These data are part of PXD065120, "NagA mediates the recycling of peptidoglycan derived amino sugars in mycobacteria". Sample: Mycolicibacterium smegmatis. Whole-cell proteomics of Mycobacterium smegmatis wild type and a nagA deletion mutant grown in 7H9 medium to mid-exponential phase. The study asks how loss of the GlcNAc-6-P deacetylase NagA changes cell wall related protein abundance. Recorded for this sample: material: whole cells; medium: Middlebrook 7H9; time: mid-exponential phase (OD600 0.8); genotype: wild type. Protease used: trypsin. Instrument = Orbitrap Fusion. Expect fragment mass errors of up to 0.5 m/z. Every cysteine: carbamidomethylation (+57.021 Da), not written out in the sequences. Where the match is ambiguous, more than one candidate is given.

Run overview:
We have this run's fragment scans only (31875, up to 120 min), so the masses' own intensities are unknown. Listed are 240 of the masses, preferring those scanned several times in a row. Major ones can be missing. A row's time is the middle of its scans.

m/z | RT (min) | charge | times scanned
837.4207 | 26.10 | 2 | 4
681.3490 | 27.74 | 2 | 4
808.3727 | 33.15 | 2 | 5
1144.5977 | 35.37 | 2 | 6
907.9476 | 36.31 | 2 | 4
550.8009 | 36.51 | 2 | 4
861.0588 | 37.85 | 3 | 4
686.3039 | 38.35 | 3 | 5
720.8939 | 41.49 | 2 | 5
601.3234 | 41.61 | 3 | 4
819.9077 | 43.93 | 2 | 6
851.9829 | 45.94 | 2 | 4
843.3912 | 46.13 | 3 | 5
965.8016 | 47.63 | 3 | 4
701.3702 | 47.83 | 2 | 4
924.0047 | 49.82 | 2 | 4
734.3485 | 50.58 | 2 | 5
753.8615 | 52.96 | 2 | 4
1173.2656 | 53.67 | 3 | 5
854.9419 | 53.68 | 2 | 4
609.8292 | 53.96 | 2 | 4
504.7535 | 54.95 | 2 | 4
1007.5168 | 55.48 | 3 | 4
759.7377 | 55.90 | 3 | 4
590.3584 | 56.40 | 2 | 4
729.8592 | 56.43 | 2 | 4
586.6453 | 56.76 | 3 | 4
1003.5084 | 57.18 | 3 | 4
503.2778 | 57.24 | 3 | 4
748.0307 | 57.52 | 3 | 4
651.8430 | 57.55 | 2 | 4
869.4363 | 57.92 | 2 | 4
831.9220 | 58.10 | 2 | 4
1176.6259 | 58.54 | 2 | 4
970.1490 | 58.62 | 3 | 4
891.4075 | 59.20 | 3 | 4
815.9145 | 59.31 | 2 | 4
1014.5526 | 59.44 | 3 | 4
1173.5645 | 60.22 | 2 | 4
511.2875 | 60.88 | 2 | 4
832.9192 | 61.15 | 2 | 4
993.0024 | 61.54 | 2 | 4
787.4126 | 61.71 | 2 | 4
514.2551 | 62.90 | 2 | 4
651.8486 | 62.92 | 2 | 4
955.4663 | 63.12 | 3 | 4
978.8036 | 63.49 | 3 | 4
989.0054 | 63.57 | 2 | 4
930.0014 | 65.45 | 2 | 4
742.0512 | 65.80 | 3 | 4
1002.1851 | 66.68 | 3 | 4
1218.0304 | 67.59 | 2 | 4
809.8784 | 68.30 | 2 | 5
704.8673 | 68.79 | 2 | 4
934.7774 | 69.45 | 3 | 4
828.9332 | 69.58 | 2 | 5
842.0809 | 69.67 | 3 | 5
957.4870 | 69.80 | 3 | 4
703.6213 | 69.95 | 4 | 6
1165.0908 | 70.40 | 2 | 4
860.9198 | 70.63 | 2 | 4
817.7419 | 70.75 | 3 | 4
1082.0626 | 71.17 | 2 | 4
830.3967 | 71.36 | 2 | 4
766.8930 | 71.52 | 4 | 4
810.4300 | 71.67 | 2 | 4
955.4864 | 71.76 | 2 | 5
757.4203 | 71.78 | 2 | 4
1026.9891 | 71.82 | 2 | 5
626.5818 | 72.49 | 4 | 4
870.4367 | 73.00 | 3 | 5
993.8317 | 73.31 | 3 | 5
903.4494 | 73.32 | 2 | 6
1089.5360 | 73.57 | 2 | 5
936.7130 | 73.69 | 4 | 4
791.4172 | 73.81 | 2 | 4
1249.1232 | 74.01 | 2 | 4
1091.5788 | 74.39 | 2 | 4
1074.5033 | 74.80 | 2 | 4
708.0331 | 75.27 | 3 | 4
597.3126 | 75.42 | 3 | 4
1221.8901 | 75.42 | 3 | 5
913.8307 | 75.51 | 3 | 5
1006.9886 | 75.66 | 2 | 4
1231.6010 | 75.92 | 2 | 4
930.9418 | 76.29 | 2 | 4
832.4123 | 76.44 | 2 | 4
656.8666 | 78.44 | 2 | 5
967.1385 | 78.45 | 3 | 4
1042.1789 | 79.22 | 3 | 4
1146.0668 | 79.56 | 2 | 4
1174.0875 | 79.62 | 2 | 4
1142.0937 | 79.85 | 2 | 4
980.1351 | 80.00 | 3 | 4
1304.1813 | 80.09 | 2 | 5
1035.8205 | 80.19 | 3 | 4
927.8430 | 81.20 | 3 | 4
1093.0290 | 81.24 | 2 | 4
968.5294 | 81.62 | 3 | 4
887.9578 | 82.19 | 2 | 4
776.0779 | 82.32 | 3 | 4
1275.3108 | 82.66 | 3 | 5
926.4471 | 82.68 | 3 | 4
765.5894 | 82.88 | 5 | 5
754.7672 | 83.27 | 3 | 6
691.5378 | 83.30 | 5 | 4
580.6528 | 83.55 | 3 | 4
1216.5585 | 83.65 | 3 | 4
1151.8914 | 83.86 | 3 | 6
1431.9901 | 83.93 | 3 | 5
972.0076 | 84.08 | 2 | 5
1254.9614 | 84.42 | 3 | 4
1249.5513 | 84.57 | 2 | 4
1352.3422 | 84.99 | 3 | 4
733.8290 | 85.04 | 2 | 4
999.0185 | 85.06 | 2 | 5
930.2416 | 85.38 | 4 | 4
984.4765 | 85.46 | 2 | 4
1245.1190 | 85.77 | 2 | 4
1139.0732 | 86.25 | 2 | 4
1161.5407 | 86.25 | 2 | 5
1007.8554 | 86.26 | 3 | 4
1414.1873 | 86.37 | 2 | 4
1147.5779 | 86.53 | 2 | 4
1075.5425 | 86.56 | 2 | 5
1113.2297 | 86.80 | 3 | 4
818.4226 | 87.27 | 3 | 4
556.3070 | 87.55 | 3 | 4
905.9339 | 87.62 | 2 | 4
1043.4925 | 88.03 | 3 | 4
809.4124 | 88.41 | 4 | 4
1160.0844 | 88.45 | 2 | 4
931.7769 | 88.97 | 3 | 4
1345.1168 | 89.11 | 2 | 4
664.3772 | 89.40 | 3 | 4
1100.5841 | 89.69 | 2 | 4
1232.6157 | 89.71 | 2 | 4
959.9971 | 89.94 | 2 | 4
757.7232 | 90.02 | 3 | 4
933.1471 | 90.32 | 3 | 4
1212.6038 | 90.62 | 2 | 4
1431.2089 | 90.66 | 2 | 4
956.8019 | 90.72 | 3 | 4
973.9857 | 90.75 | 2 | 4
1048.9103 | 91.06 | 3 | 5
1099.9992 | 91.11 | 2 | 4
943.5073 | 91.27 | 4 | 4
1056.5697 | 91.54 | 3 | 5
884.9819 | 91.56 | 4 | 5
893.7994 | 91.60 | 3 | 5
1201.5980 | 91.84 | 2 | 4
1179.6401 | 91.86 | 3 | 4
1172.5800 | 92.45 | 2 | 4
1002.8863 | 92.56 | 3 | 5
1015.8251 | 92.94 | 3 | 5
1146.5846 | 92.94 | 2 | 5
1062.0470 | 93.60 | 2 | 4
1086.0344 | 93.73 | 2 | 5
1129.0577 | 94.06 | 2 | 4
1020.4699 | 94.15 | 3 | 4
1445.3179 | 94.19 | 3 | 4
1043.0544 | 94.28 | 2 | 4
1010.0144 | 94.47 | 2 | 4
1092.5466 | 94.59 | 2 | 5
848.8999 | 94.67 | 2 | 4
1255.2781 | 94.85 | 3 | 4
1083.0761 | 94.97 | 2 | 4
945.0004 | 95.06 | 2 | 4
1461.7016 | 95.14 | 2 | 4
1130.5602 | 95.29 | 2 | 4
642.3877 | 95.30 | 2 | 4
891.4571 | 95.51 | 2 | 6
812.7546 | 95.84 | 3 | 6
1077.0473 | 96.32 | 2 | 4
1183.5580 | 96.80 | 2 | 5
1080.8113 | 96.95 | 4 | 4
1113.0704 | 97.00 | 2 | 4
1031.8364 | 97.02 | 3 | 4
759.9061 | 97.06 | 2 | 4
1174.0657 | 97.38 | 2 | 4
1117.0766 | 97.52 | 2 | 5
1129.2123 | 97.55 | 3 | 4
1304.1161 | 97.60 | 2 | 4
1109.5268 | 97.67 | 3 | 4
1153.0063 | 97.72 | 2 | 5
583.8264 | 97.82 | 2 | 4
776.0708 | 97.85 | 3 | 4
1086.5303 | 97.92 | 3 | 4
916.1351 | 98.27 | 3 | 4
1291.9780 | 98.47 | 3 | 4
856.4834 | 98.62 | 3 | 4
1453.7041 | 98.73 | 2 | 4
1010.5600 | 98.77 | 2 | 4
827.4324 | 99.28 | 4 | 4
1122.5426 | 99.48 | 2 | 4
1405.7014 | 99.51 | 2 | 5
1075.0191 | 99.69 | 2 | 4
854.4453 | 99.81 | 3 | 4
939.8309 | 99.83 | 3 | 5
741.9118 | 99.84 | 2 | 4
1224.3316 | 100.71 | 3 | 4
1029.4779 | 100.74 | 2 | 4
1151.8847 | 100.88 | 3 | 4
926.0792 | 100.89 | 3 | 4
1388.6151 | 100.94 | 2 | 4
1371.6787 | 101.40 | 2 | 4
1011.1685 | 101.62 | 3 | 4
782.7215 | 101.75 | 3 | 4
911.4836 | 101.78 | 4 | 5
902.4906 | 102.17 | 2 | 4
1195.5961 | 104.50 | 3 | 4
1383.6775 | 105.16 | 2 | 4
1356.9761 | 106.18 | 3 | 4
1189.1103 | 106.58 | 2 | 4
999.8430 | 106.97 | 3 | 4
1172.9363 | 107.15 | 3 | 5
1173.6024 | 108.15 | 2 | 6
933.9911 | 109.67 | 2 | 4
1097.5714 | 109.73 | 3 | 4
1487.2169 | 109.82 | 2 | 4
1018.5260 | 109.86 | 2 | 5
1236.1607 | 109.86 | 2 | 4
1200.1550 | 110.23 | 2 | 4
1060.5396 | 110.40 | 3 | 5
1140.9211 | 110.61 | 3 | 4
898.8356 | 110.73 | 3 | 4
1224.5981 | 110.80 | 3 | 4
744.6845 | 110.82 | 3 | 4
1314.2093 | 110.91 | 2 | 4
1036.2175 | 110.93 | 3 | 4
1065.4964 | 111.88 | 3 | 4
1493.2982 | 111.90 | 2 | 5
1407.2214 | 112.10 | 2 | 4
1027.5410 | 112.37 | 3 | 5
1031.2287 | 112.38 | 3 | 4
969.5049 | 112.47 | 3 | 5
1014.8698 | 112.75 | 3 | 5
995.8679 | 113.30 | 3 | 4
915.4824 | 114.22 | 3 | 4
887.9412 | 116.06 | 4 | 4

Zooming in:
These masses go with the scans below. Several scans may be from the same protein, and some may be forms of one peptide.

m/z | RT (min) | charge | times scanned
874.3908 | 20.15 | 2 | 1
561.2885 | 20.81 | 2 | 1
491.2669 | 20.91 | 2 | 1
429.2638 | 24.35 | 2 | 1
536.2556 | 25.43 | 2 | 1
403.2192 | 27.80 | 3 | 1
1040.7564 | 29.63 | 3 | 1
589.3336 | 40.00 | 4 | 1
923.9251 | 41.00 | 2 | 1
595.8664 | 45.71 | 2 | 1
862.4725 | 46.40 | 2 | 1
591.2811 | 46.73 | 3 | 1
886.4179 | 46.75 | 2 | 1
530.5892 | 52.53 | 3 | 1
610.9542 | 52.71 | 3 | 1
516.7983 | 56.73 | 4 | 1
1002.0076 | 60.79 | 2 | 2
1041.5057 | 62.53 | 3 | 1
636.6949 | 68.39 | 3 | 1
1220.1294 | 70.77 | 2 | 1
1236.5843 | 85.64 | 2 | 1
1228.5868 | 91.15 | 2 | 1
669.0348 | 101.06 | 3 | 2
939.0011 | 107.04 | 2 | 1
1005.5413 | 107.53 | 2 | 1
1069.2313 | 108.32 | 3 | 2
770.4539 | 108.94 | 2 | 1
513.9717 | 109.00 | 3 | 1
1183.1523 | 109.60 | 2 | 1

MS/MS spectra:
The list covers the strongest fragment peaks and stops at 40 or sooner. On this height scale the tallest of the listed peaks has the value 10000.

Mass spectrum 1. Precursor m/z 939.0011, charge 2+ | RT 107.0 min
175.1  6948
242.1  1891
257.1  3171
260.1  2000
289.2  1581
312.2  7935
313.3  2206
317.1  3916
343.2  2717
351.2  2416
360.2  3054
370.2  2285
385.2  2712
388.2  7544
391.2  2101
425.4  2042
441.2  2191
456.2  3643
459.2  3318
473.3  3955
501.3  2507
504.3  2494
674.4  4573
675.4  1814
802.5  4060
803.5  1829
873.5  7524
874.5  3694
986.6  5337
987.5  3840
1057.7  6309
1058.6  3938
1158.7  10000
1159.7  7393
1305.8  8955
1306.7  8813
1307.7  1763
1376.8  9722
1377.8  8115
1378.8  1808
Fragment annotation:
175.1 → y1
391.2 → y3
504.3 → y4
674.4 → y6
802.5 → y7
873.5 → y8
986.6 → y9
1057.7 → y10
1158.7 → y11
1305.8 → y12
1376.8 → y13
260.1 → b3
317.1 → b4
388.2 → b5
501.3 → b6
242.1 → b3-H2O
370.2 → b5-H2O
289.2 → a4
360.2 → a5
473.3 → a6
675.4 → y6+i
803.5 → y7+i
874.5 → y8+i
987.5 → y9+i
1058.6 → y10+i
1159.7 → y11+i
1306.7 → y12+i
1377.8 → y13+i
Candidates:
1. AGMGAIAFTALAQGLLTDR (99%)
From: Oxidoreductase, aldo/keto reductase family (MSMEI_6564, I7FNY1)

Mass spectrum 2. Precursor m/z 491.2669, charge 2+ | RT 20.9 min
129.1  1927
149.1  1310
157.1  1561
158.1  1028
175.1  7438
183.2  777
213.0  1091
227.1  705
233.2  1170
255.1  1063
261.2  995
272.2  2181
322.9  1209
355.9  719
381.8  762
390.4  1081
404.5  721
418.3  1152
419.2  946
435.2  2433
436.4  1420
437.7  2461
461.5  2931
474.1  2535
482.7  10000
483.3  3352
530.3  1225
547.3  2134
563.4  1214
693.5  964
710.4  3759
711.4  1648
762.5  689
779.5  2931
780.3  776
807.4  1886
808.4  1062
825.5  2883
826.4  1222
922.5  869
Fragment annotation:
175.1 → y1
435.2 → y3
563.4 → y4
710.4 → y5
355.9 → y5^2
825.5 → y6
272.2 → b2
419.2 → b3
547.3 → b4
322.9 → b5^2
807.4 → b6
157.1 → y1-H2O
418.3 → y3-NH3
255.1 → b2-NH3
530.3 → b4-NH3
129.1 → a1
779.5 → a6
482.7 → precursor-H2O^2
711.4 → y5+i
808.4 → b6+i
826.4 → y6+i
Candidates:
1. RDFKPYR (99%)
From: Oxidoreductase, aldo/keto reductase family (MSMEI_6564, I7FNY1)

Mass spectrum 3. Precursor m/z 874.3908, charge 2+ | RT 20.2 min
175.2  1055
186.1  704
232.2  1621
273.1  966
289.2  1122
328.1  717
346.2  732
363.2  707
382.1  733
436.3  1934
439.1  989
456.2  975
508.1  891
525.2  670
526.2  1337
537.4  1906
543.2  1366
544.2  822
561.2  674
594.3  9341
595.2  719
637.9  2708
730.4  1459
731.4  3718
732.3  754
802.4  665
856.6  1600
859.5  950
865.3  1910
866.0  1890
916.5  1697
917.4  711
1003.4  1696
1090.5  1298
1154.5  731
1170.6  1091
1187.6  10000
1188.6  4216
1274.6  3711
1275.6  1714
Fragment annotation:
175.2 → y1
232.2 → y2
436.3 → y4
537.4 → y5
594.3 → y6
731.4 → y7
859.5 → y8
916.5 → y9
1003.4 → y10
1090.5 → y11
1187.6 → y12
1274.6 → y13
637.9 → y13^2
730.4 → y15^2
802.4 → y17^2
289.2 → b4
346.2 → b5
561.2 → b7
1154.5 → b13
1170.6 → y12-NH3
328.1 → b5-H2O
456.2 → b6-H2O
543.2 → b7-H2O
865.3 → precursor-H2O^2
595.2 → y6+i
732.3 → y7+i
917.4 → y9+i
1188.6 → y12+i
1275.6 → y13+i
Candidates:
1. GSGSGQSPSSGQHGTGFGR (99%)
From: Hornerin (HRNR, Q86YZ3, Homo sapiens), a common contaminant

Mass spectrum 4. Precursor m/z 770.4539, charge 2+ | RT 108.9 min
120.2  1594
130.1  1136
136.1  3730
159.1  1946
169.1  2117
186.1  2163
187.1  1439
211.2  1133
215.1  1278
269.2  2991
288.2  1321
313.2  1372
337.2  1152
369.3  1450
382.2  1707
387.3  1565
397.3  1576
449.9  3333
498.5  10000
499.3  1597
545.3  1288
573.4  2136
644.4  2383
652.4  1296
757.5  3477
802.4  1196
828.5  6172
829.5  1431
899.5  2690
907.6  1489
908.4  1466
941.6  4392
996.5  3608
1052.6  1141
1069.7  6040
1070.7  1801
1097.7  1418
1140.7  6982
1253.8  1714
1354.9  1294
Fragment annotation:
288.2 → y2
387.3 → y3
573.4 → y4
644.4 → y5
757.5 → y6
828.5 → y7
941.6 → y8
1069.7 → y9
1140.7 → y10
1253.8 → y11
1354.9 → y12
186.1 → b2
369.3 → y3-H2O
1052.6 → y9-NH3
169.1 → b2-NH3
269.2 → b3-H2O
382.2 → b4-H2O
159.1 → immonium W
829.5 → y7+i
1070.7 → y9+i
Candidates:
1. GQTLAQLALAWVLR (99%)
From: Oxidoreductase, aldo/keto reductase family (MSMEI_6564, I7FNY1)

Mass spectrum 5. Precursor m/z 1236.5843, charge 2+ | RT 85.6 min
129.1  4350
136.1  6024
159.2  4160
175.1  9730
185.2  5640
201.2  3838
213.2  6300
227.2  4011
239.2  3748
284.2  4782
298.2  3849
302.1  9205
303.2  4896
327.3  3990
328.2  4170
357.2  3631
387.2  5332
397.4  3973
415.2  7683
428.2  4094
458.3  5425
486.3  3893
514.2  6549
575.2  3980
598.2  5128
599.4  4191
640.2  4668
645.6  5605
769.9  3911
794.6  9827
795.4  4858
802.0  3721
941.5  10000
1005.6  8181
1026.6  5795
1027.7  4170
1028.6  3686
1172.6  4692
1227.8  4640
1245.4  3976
Fragment annotation:
175.1 → y1
575.2 → y5
1005.6 → y8
802.0 → y13^2
302.1 → b3
415.2 → b4
514.2 → b5
387.2 → a4
1227.8 → precursor-H2O^2
Candidates:
1. ADDLVISGVPFTHDPWM[+15.9949]ASQNR (90%)
From: Oxidoreductase, aldo/keto reductase family (MSMEI_6564, I7FNY1)

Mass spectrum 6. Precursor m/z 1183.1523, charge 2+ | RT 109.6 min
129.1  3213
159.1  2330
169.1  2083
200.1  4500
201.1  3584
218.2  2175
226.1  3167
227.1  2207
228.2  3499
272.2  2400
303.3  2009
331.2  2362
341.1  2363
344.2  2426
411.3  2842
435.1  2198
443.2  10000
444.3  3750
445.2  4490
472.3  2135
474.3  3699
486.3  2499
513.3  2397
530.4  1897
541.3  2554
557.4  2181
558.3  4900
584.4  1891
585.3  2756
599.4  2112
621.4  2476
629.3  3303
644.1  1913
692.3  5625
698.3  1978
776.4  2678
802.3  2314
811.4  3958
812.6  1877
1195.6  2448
Fragment annotation:
218.2 → y2
443.2 → y4
486.3 → b5
585.3 → b6
698.3 → b7
811.4 → b8
129.1 → y1-H2O
200.1 → y2-H2O
557.4 → a6
444.3 → y4+i
812.6 → b8+i
Candidates:
1. AAVDEVLLVLDATIGQNSLPQAK (90%)
From: Signal recognition particle receptor FtsY (ftsY, I7G6I1)

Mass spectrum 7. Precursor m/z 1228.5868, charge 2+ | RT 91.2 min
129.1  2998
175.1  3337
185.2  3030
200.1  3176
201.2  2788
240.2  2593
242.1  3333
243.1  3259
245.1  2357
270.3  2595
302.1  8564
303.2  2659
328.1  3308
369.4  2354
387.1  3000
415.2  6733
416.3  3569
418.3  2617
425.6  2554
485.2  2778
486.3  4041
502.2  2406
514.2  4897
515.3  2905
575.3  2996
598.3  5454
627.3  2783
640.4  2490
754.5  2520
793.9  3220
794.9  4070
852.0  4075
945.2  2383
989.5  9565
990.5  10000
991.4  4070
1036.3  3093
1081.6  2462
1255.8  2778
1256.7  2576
Compared with scan 5, this peptide measures about 15.99 Da lighter. Shared peaks include scan 5's b3, b4, b5, y1 and y5. Moved by the same mass, divided by the ion's charge: that scan's y8 to 989.5, y13^2 to 793.9.
Fragment annotation:
175.1 → y1
575.3 → y5
989.5 → y8
793.9 → y13^2
302.1 → b3
415.2 → b4
514.2 → b5
627.3 → b6
Candidates:
1. ADDLVISGVPFTHDPWMASQNR (90%)
From: Oxidoreductase, aldo/keto reductase family (MSMEI_6564, I7FNY1)

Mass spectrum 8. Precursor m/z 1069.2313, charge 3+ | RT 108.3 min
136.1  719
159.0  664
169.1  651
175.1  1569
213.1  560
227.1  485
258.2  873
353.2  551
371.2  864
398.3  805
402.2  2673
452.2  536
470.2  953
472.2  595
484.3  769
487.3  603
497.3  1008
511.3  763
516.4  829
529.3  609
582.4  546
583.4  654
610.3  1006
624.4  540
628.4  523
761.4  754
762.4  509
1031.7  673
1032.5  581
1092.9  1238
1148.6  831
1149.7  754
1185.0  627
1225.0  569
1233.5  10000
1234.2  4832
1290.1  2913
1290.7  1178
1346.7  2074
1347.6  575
Fragment annotation:
175.1 → y1
761.4 → y6
1031.7 → y8
516.4 → y8^2
1092.9 → y18^2
1233.5 → y21^2
1290.1 → y22^2
1346.7 → y23^2
258.2 → b3
628.4 → b7
371.2 → b8^2
497.3 → b6-H2O
610.3 → b7-H2O
487.3 → a6
402.2 → y3 or b5
136.1 → immonium Y
159.0 → immonium W
Candidates:
1. VGTSGLLLPAISLGLWYNFGDNRPFDVQR (90%)
From: Oxidoreductase, aldo/keto reductase family (MSMEI_6564, I7FNY1)

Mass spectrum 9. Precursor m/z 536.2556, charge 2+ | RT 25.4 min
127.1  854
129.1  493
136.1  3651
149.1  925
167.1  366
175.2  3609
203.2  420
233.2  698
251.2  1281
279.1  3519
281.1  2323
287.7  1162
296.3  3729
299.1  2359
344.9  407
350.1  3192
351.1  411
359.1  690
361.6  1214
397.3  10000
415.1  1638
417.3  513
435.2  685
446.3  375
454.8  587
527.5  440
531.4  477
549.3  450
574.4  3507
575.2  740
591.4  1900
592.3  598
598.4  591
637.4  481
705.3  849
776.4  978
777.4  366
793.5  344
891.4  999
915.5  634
Fragment annotation:
175.2 → y1
591.4 → y4
296.3 → y4^2
361.6 → y5^2
793.5 → y6
397.3 → y6^2
454.8 → y7^2
279.1 → b2
350.1 → b3
574.4 → y4-NH3
705.3 → y5-NH3
776.4 → y6-NH3
891.4 → y7-NH3
251.2 → a2
351.1 → b3+i
575.2 → y4-NH3+i
592.3 → y4+i
777.4 → y6-NH3+i
Candidates:
1. YDAMPYRR (99%)
From: Oxidoreductase, aldo/keto reductase family (MSMEI_6564, I7FNY1)

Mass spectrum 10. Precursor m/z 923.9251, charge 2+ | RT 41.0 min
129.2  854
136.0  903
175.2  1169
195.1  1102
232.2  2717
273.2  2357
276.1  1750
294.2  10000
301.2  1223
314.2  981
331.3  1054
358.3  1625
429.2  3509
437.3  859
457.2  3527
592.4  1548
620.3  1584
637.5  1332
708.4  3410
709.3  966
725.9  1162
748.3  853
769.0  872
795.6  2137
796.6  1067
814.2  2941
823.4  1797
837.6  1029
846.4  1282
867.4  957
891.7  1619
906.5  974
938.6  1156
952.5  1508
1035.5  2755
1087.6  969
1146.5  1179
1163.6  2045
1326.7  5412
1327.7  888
Fragment annotation:
175.2 → y1
232.2 → y2
331.3 → y3
708.4 → y6
823.4 → y7
952.5 → y8
846.4 → y13^2
294.2 → b3
457.2 → b4
620.3 → b5
748.3 → b6
314.2 → y3-NH3
276.1 → b3-H2O
129.2 → a2
429.2 → a4
592.4 → a5
867.4 → a7
136.0 → immonium Y
709.3 → y6+i
Candidates:
1. VGHYYQM[+15.9949]EDTYLVGR (99%)
From: MaoC-like dehydratase (MSMEI_6572, I7FVN2)

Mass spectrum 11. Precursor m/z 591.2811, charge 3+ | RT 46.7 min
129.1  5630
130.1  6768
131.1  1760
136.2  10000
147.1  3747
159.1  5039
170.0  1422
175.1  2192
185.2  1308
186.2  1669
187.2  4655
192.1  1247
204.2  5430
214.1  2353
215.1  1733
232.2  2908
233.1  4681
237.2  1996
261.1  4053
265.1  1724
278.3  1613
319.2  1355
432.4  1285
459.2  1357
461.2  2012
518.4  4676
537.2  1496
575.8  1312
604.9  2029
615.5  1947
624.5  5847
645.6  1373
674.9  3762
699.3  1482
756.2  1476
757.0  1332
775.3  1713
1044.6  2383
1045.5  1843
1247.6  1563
Fragment annotation:
147.1 → y1
204.2 → y2
319.2 → y3
432.4 → y4
518.4 → y9^2
575.8 → y10^2
1247.6 → y11
624.5 → y11^2
674.9 → y12^2
756.2 → y13^2
537.2 → y14^3
261.1 → b2
129.1 → y1-H2O
130.1 → y1-NH3
186.2 → y2-H2O
233.1 → a2
136.2 → immonium Y
Candidates:
1. YPYTPDGNREFLDGK (99%)
From: Luciferase-like domain-containing protein (MSMEG5533, A4ZHT5)

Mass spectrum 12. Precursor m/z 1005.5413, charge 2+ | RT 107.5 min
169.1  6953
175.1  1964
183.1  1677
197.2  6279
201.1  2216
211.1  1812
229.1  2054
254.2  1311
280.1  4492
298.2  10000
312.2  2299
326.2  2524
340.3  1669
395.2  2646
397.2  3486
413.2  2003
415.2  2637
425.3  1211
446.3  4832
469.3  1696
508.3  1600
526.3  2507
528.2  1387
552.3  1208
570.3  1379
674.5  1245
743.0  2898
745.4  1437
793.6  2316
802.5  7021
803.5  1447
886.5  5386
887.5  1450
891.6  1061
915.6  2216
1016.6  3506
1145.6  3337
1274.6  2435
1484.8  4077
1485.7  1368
Fragment annotation:
175.1 → y1
446.3 → y4
674.5 → y6
745.4 → y7
802.5 → y8
915.6 → y9
1016.6 → y10
1145.6 → y11
1274.6 → y12
1484.8 → y14
743.0 → y14^2
793.6 → y15^2
891.6 → y17^2
229.1 → b2
326.2 → b3
425.3 → b4
526.3 → b5
211.1 → b2-H2O
508.3 → b5-H2O
201.1 → a2
298.2 → a3
397.2 → a4
803.5 → y8+i
1485.7 → y14+i
Candidates:
1. IDPVTPLEETIGALDTAVR (99%)
From: Oxidoreductase, aldo/keto reductase family (MSMEI_6564, I7FNY1)

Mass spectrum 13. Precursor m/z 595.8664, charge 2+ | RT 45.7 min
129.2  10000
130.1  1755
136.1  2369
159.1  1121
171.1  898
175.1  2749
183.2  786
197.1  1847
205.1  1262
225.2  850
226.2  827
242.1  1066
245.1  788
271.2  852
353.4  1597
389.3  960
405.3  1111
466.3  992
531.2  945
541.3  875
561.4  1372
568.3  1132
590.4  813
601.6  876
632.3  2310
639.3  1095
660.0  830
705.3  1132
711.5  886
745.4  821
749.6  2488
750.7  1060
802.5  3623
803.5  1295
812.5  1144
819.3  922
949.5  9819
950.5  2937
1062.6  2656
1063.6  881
Fragment annotation:
175.1 → y1
561.4 → y5
632.3 → y6
745.4 → y7
802.5 → y8
949.5 → y9
1062.6 → y10
242.1 → b2
271.2 → y2-NH3
225.2 → b2-NH3
541.3 → b5-H2O
389.3 → y3 or b3
803.5 → y8+i
950.5 → y9+i
1063.6 → y10+i
Candidates:
1. KIFGLATATIR (99%)
From: MaoC-like dehydratase (MSMEI_6572, I7FVN2)

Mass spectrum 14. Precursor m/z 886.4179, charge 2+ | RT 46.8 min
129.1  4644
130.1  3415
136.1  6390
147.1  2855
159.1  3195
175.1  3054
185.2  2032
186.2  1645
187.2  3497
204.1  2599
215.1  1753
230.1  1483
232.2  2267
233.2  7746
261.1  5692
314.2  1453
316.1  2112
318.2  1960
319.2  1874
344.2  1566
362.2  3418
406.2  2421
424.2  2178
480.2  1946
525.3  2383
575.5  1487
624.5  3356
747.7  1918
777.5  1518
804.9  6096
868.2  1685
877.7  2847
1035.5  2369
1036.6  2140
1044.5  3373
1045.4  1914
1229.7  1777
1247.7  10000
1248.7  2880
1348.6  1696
The same neutral mass as scan 11, at another charge and at about the same time. Recurring here: that scan's b2, y1, y2, y3, y11 and y11^2.
Fragment annotation:
147.1 → y1
204.1 → y2
319.2 → y3
1035.5 → y9
1247.7 → y11
624.5 → y11^2
1348.6 → y12
804.9 → y14^2
261.1 → b2
424.2 → b3
525.3 → b4
129.1 → y1-H2O
187.2 → y2-NH3
406.2 → b3-H2O
233.2 → a2
877.7 → precursor-H2O^2
1248.7 → y11+i
Candidates:
1. YPYTPDGNREFLDGK (99%)
From: Luciferase-like domain-containing protein (MSMEG5533, A4ZHT5)

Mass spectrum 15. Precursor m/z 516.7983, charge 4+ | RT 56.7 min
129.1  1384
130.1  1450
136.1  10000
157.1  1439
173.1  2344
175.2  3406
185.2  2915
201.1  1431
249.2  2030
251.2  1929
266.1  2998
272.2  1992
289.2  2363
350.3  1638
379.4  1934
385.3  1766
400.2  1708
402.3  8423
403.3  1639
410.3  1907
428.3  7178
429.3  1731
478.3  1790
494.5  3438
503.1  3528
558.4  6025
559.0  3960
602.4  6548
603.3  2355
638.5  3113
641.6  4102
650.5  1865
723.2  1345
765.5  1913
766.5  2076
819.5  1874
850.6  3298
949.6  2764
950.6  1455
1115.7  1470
Fragment annotation:
175.2 → y1
289.2 → y2
402.3 → y3
602.4 → y5
765.5 → y6
949.6 → y8
428.3 → b4
638.5 → b6
850.6 → b8
494.5 → b9^2
1115.7 → b10
558.4 → b10^2
650.5 → b12^2
157.1 → y1-H2O
272.2 → y2-NH3
385.3 → y3-NH3
410.3 → b4-H2O
641.6 → b12-H2O^2
723.2 → b13-H2O^2
766.5 → b14-H2O^2
129.1 → a1
136.1 → immonium Y
403.3 → y3+i
429.3 → b4+i
603.3 → y5+i
950.6 → y8+i
Candidates:
1. RLGTPLVIHQPSYSLLNR (99%)
From: Oxidoreductase, aldo/keto reductase family (MSMEI_6564, I7FNY1)

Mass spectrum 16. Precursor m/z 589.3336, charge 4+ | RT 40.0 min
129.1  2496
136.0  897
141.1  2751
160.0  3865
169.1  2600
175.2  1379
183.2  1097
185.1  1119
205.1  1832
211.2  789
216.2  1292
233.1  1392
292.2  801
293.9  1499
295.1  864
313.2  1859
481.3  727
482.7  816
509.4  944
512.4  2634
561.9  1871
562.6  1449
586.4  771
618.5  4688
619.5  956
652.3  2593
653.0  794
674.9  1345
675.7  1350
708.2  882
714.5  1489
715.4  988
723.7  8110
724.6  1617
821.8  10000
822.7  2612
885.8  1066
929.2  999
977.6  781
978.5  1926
Fragment annotation:
175.2 → y1
586.4 → y5
293.9 → y5^2
512.4 → y10^2
561.9 → y11^2
618.5 → y12^2
674.9 → y13^2
821.8 → y16^2
885.8 → y17^2
929.2 → y18^2
977.6 → y19^2
652.3 → y19^3
708.2 → y21^3
233.1 → b2
313.2 → y2-H2O
481.3 → b5-NH3
205.1 → a2
714.5 → b15-H2O^2 or y14-H2O^2
723.7 → y14^2 or b15^2
Candidates:
1. MTPAPSKPVPILVGGHADAALRR (99%)
From: Luciferase-like domain-containing protein (MSMEG5533, A4ZHT5)

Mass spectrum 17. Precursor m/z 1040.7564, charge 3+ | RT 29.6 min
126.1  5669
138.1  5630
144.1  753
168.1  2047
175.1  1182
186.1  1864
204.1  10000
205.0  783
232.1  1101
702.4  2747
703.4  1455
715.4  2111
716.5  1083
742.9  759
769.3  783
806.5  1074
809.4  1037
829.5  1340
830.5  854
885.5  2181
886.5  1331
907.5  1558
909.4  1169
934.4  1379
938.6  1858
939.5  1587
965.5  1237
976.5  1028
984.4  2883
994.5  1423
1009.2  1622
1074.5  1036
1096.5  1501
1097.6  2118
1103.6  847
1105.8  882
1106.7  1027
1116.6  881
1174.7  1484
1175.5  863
Fragment annotation:
175.1 → y1
232.1 → y2
1074.5 → y10
769.3 → b7-NH3
Candidates:
1. DFSGQHNSYSGQSSSYGEQNSDSHQSSGR (60%)
2. something else (40%)
From: Hornerin (HRNR, Q86YZ3, Homo sapiens), a common contaminant, if the peptide is right

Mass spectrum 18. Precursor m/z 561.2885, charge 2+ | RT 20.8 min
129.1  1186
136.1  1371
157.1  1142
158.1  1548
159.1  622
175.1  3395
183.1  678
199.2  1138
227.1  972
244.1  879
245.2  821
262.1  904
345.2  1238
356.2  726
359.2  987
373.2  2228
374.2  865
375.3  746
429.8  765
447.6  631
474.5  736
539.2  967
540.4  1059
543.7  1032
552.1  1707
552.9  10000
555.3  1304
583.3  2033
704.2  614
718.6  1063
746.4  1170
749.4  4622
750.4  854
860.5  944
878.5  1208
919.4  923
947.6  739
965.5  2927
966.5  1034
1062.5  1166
Fragment annotation:
175.1 → y1
262.1 → y2
878.5 → y8
965.5 → y9
244.1 → b2
860.5 → b8
157.1 → y1-H2O
158.1 → y1-NH3
704.2 → y6-H2O
227.1 → b2-NH3
129.1 → a1
552.1 → precursor-H2O^2
966.5 → y9+i
Candidates:
1. RSGVSEPFSR (90%)
From: Transcriptional repressor NrdR (nrdR, A0QVY8)

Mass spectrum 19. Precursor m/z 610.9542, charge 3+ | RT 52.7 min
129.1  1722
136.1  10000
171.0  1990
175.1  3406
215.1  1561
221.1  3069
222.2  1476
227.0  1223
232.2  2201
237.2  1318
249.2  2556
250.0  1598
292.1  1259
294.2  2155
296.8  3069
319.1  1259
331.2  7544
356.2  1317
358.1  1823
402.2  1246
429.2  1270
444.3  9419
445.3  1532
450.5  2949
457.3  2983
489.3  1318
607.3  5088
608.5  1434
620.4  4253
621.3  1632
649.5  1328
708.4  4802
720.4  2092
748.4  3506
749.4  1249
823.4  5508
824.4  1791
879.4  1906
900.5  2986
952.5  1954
Against scan 10, this peptide measures about 15.99 Da lighter. The peaks in common include scan 10's b5, b6, y1, y2, y3, y6, y7 and y8.
Fragment annotation:
175.1 → y1
232.2 → y2
331.2 → y3
444.3 → y4
607.3 → y5
708.4 → y6
823.4 → y7
952.5 → y8
294.2 → b3
457.3 → b4
620.4 → b5
748.4 → b6
879.4 → b7
215.1 → y2-NH3
129.1 → a2
720.4 → a6
136.1 → immonium Y
445.3 → y4+i
608.5 → y5+i
621.3 → b5+i
749.4 → b6+i
824.4 → y7+i
Candidates:
1. VGHYYQMEDTYLVGR (99%)
From: MaoC-like dehydratase (MSMEI_6572, I7FVN2)

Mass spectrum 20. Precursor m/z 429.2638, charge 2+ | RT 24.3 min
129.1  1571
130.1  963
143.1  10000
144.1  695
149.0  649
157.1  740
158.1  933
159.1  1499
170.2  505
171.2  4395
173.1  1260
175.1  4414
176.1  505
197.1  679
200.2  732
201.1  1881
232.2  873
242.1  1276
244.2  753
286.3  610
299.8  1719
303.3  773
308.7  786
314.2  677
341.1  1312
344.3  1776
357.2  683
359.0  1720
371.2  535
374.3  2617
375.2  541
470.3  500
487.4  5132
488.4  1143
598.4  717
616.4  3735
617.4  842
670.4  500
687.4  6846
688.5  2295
Fragment annotation:
175.1 → y1
303.3 → y2
374.3 → y3
487.4 → y4
244.2 → y4^2
616.4 → y5
308.7 → y5^2
687.4 → y6
344.3 → y6^2
171.2 → b2
242.1 → b3
371.2 → b4
157.1 → y1-H2O
158.1 → y1-NH3
357.2 → y3-NH3
470.3 → y4-NH3
598.4 → y5-H2O
299.8 → y5-H2O^2
670.4 → y6-NH3
143.1 → a2
375.2 → y3+i
488.4 → y4+i
617.4 → y5+i
688.5 → y6+i
Candidates:
1. GLAEIAKR (99%)
From: Oxidoreductase, aldo/keto reductase family (MSMEI_6564, I7FNY1)

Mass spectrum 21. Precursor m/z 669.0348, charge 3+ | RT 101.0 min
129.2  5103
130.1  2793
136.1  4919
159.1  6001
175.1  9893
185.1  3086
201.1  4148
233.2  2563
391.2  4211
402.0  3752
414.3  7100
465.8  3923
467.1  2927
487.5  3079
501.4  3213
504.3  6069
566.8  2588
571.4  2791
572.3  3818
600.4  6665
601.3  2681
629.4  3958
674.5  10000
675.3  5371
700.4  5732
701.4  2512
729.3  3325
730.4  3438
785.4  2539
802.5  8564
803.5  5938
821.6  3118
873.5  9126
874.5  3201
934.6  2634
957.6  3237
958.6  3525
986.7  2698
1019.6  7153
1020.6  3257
Relative to scan 1, this peptide measures about 128.09 Da heavier. The peaks in common include that scan's y1, y3, y4, y6, y7, y8 and y9. Shifted by that mass: that scan's b6 to 629.4 (b7 here).
Fragment annotation:
175.1 → y1
391.2 → y3
504.3 → y4
674.5 → y6
802.5 → y7
873.5 → y8
986.7 → y9
129.2 → b3^2
629.4 → b7
700.4 → b8
1019.6 → b11
566.8 → b12^2
785.4 → y7-NH3
675.3 → y6+i
701.4 → b8+i
874.5 → y8+i
1020.6 → b11+i
Candidates:
1. KAGMGAIAFTALAQGLLTDR (99%)
From: Oxidoreductase, aldo/keto reductase family (MSMEI_6564, I7FNY1)

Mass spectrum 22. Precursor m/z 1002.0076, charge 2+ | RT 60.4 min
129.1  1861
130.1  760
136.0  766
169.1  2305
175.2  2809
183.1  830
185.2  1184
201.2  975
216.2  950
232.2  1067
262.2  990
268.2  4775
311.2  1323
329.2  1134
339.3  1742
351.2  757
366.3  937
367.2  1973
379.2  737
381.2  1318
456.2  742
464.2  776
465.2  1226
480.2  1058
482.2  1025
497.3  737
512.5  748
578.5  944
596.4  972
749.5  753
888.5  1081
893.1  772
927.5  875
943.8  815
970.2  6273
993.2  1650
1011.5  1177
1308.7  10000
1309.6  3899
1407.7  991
Fragment annotation:
175.2 → y1
232.2 → y2
482.2 → y4
1011.5 → y9
1308.7 → y12
1407.7 → y13
201.2 → b2
329.2 → b3
497.3 → b5
596.4 → b6
464.2 → y4-H2O
465.2 → y4-NH3
893.1 → y17-H2O^2
183.1 → b2-H2O
311.2 → b3-H2O
480.2 → b5-NH3
578.5 → b6-H2O
993.2 → precursor-H2O^2
136.0 → immonium Y
1309.6 → y12+i
Candidates:
1. LSQPAVVPAEGTEIEYSGR (99%)
From: MaoC-like dehydratase (MSMEI_6572, I7FVN2)

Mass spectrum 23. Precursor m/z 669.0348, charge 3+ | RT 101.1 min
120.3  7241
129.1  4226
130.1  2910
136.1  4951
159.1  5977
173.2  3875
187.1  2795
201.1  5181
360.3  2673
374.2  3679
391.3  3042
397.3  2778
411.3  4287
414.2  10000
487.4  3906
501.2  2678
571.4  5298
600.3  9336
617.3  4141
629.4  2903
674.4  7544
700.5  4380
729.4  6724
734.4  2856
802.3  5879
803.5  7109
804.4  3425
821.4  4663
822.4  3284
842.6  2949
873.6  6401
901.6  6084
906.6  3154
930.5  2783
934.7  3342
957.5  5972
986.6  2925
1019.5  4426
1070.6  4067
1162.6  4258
The same precursor as scan 21 and at about the same time. Shared peaks include that scan's b7, b8, b11, y3, y6, y7, y8 and y9.
Fragment annotation:
391.3 → y3
617.3 → y5
674.4 → y6
802.3 → y7
873.6 → y8
986.6 → y9
129.1 → b3^2
629.4 → b7
700.5 → b8
1019.5 → b11
501.2 → b11-H2O^2
360.3 → a4
120.3 → immonium F
Candidates:
1. KAGMGAIAFTALAQGLLTDR (90%)
From: Oxidoreductase, aldo/keto reductase family (MSMEI_6564, I7FNY1)

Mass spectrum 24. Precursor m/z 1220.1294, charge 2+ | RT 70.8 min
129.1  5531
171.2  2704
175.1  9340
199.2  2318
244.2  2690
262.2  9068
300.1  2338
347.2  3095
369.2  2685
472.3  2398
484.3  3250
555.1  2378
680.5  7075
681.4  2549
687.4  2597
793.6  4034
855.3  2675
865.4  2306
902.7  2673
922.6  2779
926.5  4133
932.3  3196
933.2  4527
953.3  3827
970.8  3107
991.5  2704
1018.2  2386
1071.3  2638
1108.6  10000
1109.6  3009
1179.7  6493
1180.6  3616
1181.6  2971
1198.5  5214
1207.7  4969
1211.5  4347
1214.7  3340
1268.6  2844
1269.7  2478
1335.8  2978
Fragment annotation:
175.1 → y1
347.2 → y3
484.3 → y4
680.5 → y6
793.6 → y7
922.6 → y8
1108.6 → y10
1207.7 → y11
1335.8 → y12
970.8 → y17^2
199.2 → b2
300.1 → b3
991.5 → b9
1018.2 → y18-H2O^2
369.2 → b4-H2O
1214.7 → b11-H2O
171.2 → a2
472.3 → a5
1211.5 → precursor-H2O^2
681.4 → y6+i
1109.6 → y10+i
Candidates:
1. TPTSLNFDDLKVGEELPVHTAR (99%)
From: MaoC-like dehydratase (MSMEI_6572, I7FVN2)

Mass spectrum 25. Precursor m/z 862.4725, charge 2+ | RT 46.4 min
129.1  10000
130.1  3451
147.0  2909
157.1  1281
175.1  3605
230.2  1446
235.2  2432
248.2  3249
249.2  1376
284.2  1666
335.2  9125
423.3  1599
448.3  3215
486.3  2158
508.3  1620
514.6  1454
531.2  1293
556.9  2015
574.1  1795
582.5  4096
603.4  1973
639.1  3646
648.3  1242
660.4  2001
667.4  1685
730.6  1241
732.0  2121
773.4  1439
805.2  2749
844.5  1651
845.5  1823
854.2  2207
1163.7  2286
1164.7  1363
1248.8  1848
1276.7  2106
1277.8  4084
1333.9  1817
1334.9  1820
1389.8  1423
Fragment annotation:
147.0 → y1
248.2 → y2
335.2 → y3
448.3 → y4
1333.9 → y11
667.4 → y11^2
805.2 → y13^2
1163.7 → b9
582.5 → b9^2
1276.7 → b10
639.1 → b10^2
1389.8 → b11
129.1 → y1-H2O
230.2 → y2-H2O
235.2 → a2
1164.7 → b9+i
1334.9 → y11+i
Candidates:
1. DFKPYRNELIISTK (99%)
From: Oxidoreductase, aldo/keto reductase family (MSMEI_6564, I7FNY1)

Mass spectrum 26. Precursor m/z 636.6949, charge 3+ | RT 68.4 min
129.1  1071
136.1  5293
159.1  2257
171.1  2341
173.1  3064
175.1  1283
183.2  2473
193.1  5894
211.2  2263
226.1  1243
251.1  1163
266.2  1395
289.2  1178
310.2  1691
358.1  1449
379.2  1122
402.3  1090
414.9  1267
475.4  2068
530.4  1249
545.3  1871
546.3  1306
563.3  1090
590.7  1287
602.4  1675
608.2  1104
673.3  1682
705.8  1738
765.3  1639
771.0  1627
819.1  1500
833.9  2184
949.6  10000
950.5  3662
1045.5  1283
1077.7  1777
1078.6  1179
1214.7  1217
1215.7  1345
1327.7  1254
Against scan 15, the neutral mass is about 156.10 Da lighter. Recurring here: scan 15's y1, y2, y3, y5, y6 and y8.
Fragment annotation:
175.1 → y1
289.2 → y2
402.3 → y3
602.4 → y5
765.3 → y6
949.6 → y8
475.4 → y8^2
1077.7 → y9
1214.7 → y10
608.2 → y10^2
1327.7 → y11
819.1 → y14^2
171.1 → b2
530.4 → y9-H2O^2
563.3 → b11-H2O^2 or b6-H2O
136.1 → immonium Y
950.5 → y8+i
1078.6 → y9+i
Candidates:
1. LGTPLVIHQPSYSLLNR (99%)
From: Oxidoreductase, aldo/keto reductase family (MSMEI_6564, I7FNY1)

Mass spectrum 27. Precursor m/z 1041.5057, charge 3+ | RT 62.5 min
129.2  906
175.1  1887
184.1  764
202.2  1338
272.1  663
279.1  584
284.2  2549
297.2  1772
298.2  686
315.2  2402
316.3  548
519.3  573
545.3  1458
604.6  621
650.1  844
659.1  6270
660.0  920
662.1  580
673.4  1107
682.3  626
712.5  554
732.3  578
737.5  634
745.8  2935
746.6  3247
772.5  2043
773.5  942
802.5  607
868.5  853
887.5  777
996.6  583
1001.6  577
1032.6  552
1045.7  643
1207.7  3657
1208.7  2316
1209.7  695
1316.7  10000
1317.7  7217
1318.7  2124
Fragment annotation:
175.1 → y1
519.3 → y5
1316.7 → y14
659.1 → y14^2
284.2 → b3
1317.7 → y14+i
Candidates:
1. GPEGADPASVAFDAVDHGISAGADVVVVDTAGR (40%)
2. something else (60%)
From: Signal recognition particle receptor FtsY (ftsY, I7G6I1), if the peptide is right

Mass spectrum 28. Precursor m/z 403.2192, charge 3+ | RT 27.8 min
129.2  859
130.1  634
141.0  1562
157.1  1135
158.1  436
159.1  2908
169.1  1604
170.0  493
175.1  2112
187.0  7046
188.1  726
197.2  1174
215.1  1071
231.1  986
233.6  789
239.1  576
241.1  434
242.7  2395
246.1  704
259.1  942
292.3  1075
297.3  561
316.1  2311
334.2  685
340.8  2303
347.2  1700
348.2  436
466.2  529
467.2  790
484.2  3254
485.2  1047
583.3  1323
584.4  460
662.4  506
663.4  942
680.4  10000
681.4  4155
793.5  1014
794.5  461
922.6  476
Relative to scan 24, this peptide measures about 1231.61 Da lighter. The peaks in common include that scan's y1, y3, y4, y6, y7 and y8.
Fragment annotation:
175.1 → y1
246.1 → y2
347.2 → y3
484.2 → y4
242.7 → y4^2
583.3 → y5
292.3 → y5^2
680.4 → y6
340.8 → y6^2
793.5 → y7
922.6 → y8
157.1 → b2
466.2 → y4-H2O
467.2 → y4-NH3
662.4 → y6-H2O
663.4 → y6-NH3
129.2 → a2
485.2 → y4+i
584.4 → y5+i
681.4 → y6+i
794.5 → y7+i
Candidates:
1. VGEELPVHTAR (99%)
From: MaoC-like dehydratase (MSMEI_6572, I7FVN2)

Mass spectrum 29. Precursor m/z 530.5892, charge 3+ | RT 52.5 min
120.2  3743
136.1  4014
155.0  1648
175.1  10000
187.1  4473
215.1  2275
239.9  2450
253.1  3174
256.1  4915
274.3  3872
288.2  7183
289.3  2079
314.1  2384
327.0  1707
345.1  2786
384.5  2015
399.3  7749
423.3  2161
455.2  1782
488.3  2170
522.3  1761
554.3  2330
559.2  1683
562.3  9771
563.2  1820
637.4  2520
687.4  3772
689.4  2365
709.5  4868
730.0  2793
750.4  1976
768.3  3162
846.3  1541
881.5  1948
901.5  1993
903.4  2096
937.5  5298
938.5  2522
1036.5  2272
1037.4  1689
Fragment annotation:
175.1 → y1
399.3 → y3
562.3 → y4
709.5 → y5
937.5 → y7
1036.5 → y8
730.0 → y12^2
554.3 → b5
327.0 → b6^2
768.3 → b7
881.5 → b8
274.3 → a3
120.2 → immonium F
136.1 → immonium Y
563.2 → y4+i
938.5 → y7+i
1037.4 → y8+i
Candidates:
1. MGIDHVDIFYSHR (99%)
From: Oxidoreductase, aldo/keto reductase family (MSMEI_6564, I7FNY1)

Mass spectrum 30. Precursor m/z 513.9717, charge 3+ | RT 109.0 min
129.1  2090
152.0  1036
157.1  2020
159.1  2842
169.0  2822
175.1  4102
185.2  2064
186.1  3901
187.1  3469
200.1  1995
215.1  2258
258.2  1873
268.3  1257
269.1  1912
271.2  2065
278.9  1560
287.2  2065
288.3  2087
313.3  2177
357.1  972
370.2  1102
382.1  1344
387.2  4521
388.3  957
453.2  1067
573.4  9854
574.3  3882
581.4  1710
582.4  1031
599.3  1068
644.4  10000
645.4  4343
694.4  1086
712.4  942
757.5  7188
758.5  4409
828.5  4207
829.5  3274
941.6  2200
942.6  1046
Same neutral mass as scan 4, in a different charge state and at about the same time. Shared peaks include that scan's b2, y2, y3, y4, y5, y6, y7 and y8.
Fragment annotation:
175.1 → y1
288.3 → y2
387.2 → y3
573.4 → y4
644.4 → y5
757.5 → y6
828.5 → y7
941.6 → y8
186.1 → b2
287.2 → b3
599.3 → b6
712.4 → b7
357.1 → b7^2
157.1 → y1-H2O
271.2 → y2-NH3
370.2 → y3-NH3
169.0 → b2-NH3
269.1 → b3-H2O
382.1 → b4-H2O
453.2 → b5-H2O
581.4 → b6-H2O
694.4 → b7-H2O
159.1 → immonium W
388.3 → y3+i
574.3 → y4+i
645.4 → y5+i
758.5 → y6+i
942.6 → y8+i
Candidates:
1. GQTLAQLALAWVLR (99%)
From: Oxidoreductase, aldo/keto reductase family (MSMEI_6564, I7FNY1)

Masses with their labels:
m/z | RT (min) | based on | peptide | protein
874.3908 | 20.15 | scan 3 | GSGSGQSPSSGQHGTGFGR | HRNR of Homo sapiens, a contaminant
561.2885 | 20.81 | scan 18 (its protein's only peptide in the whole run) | RSGVSEPFSR | nrdR (rests on one peptide)
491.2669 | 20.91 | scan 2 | RDFKPYR | Oxidoreductase, aldo/keto reductase family (I7FNY1)
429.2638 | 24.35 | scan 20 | GLAEIAKR | Oxidoreductase, aldo/keto reductase family (I7FNY1)
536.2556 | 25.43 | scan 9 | YDAMPYRR | Oxidoreductase, aldo/keto reductase family (I7FNY1)
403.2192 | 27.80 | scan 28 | VGEELPVHTAR | MaoC-like dehydratase (I7FVN2)
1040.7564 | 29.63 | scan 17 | DFSGQHNSYSGQSSSYGEQNSDSHQSSGR (uncertain) | HRNR of Homo sapiens, a contaminant, if the peptide is right
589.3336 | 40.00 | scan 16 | MTPAPSKPVPILVGGHADAALRR | Luciferase-like domain-containing protein (A4ZHT5)
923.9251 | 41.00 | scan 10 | VGHYYQM[+15.9949]EDTYLVGR | MaoC-like dehydratase (I7FVN2)
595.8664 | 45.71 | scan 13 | KIFGLATATIR | MaoC-like dehydratase (I7FVN2)
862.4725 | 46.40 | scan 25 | DFKPYRNELIISTK | Oxidoreductase, aldo/keto reductase family (I7FNY1)
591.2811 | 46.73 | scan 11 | YPYTPDGNREFLDGK | Luciferase-like domain-containing protein (A4ZHT5)
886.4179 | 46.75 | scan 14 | YPYTPDGNREFLDGK | Luciferase-like domain-containing protein (A4ZHT5)
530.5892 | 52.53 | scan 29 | MGIDHVDIFYSHR | Oxidoreductase, aldo/keto reductase family (I7FNY1)
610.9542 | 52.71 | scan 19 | VGHYYQMEDTYLVGR | MaoC-like dehydratase (I7FVN2)
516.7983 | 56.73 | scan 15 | RLGTPLVIHQPSYSLLNR | Oxidoreductase, aldo/keto reductase family (I7FNY1)
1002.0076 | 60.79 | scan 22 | LSQPAVVPAEGTEIEYSGR | MaoC-like dehydratase (I7FVN2)
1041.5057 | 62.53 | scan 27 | GPEGADPASVAFDAVDHGISAGADVVVVDTAGR (only a guess) | ftsY, if the peptide is right
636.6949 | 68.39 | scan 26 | LGTPLVIHQPSYSLLNR | Oxidoreductase, aldo/keto reductase family (I7FNY1)
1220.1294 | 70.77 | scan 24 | TPTSLNFDDLKVGEELPVHTAR | MaoC-like dehydratase (I7FVN2)
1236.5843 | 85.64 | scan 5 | ADDLVISGVPFTHDPWM[+15.9949]ASQNR | Oxidoreductase, aldo/keto reductase family (I7FNY1)
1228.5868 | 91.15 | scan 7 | ADDLVISGVPFTHDPWMASQNR | Oxidoreductase, aldo/keto reductase family (I7FNY1)
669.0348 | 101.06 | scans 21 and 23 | KAGMGAIAFTALAQGLLTDR | Oxidoreductase, aldo/keto reductase family (I7FNY1)
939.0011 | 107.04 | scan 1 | AGMGAIAFTALAQGLLTDR | Oxidoreductase, aldo/keto reductase family (I7FNY1)
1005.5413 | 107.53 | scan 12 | IDPVTPLEETIGALDTAVR | Oxidoreductase, aldo/keto reductase family (I7FNY1)
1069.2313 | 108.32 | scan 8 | VGTSGLLLPAISLGLWYNFGDNRPFDVQR | Oxidoreductase, aldo/keto reductase family (I7FNY1)
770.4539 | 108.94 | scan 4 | GQTLAQLALAWVLR | Oxidoreductase, aldo/keto reductase family (I7FNY1)
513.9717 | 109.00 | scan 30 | GQTLAQLALAWVLR | Oxidoreductase, aldo/keto reductase family (I7FNY1)
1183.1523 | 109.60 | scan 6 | AAVDEVLLVLDATIGQNSLPQAK | ftsY

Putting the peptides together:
- Scans 1, 2, 4, 5, 7, 8, 9, 12, 15, 20, 21, 23, 25, 26, 29 and 30: 13 peptides of Oxidoreductase, aldo/keto reductase family (MSMEI_6564, I7FNY1). These scans cover residues 2-60, 97-111, 141-172, 198-215, 227-246, 279-286 and 288-301 of its 356 residues.
- Scans 10, 13, 19, 22, 24 and 28: 5 peptides of MaoC-like dehydratase (MSMEI_6572, I7FVN2). These scans cover residues 14-28, 202-223, 289-307 and 330-340 of its 342 residues.
- Scans 11, 14 and 16: 2 peptides of Luciferase-like domain-containing protein (MSMEG5533, A4ZHT5). These scans cover residues 48-62 and 170-192 of its 296 residues.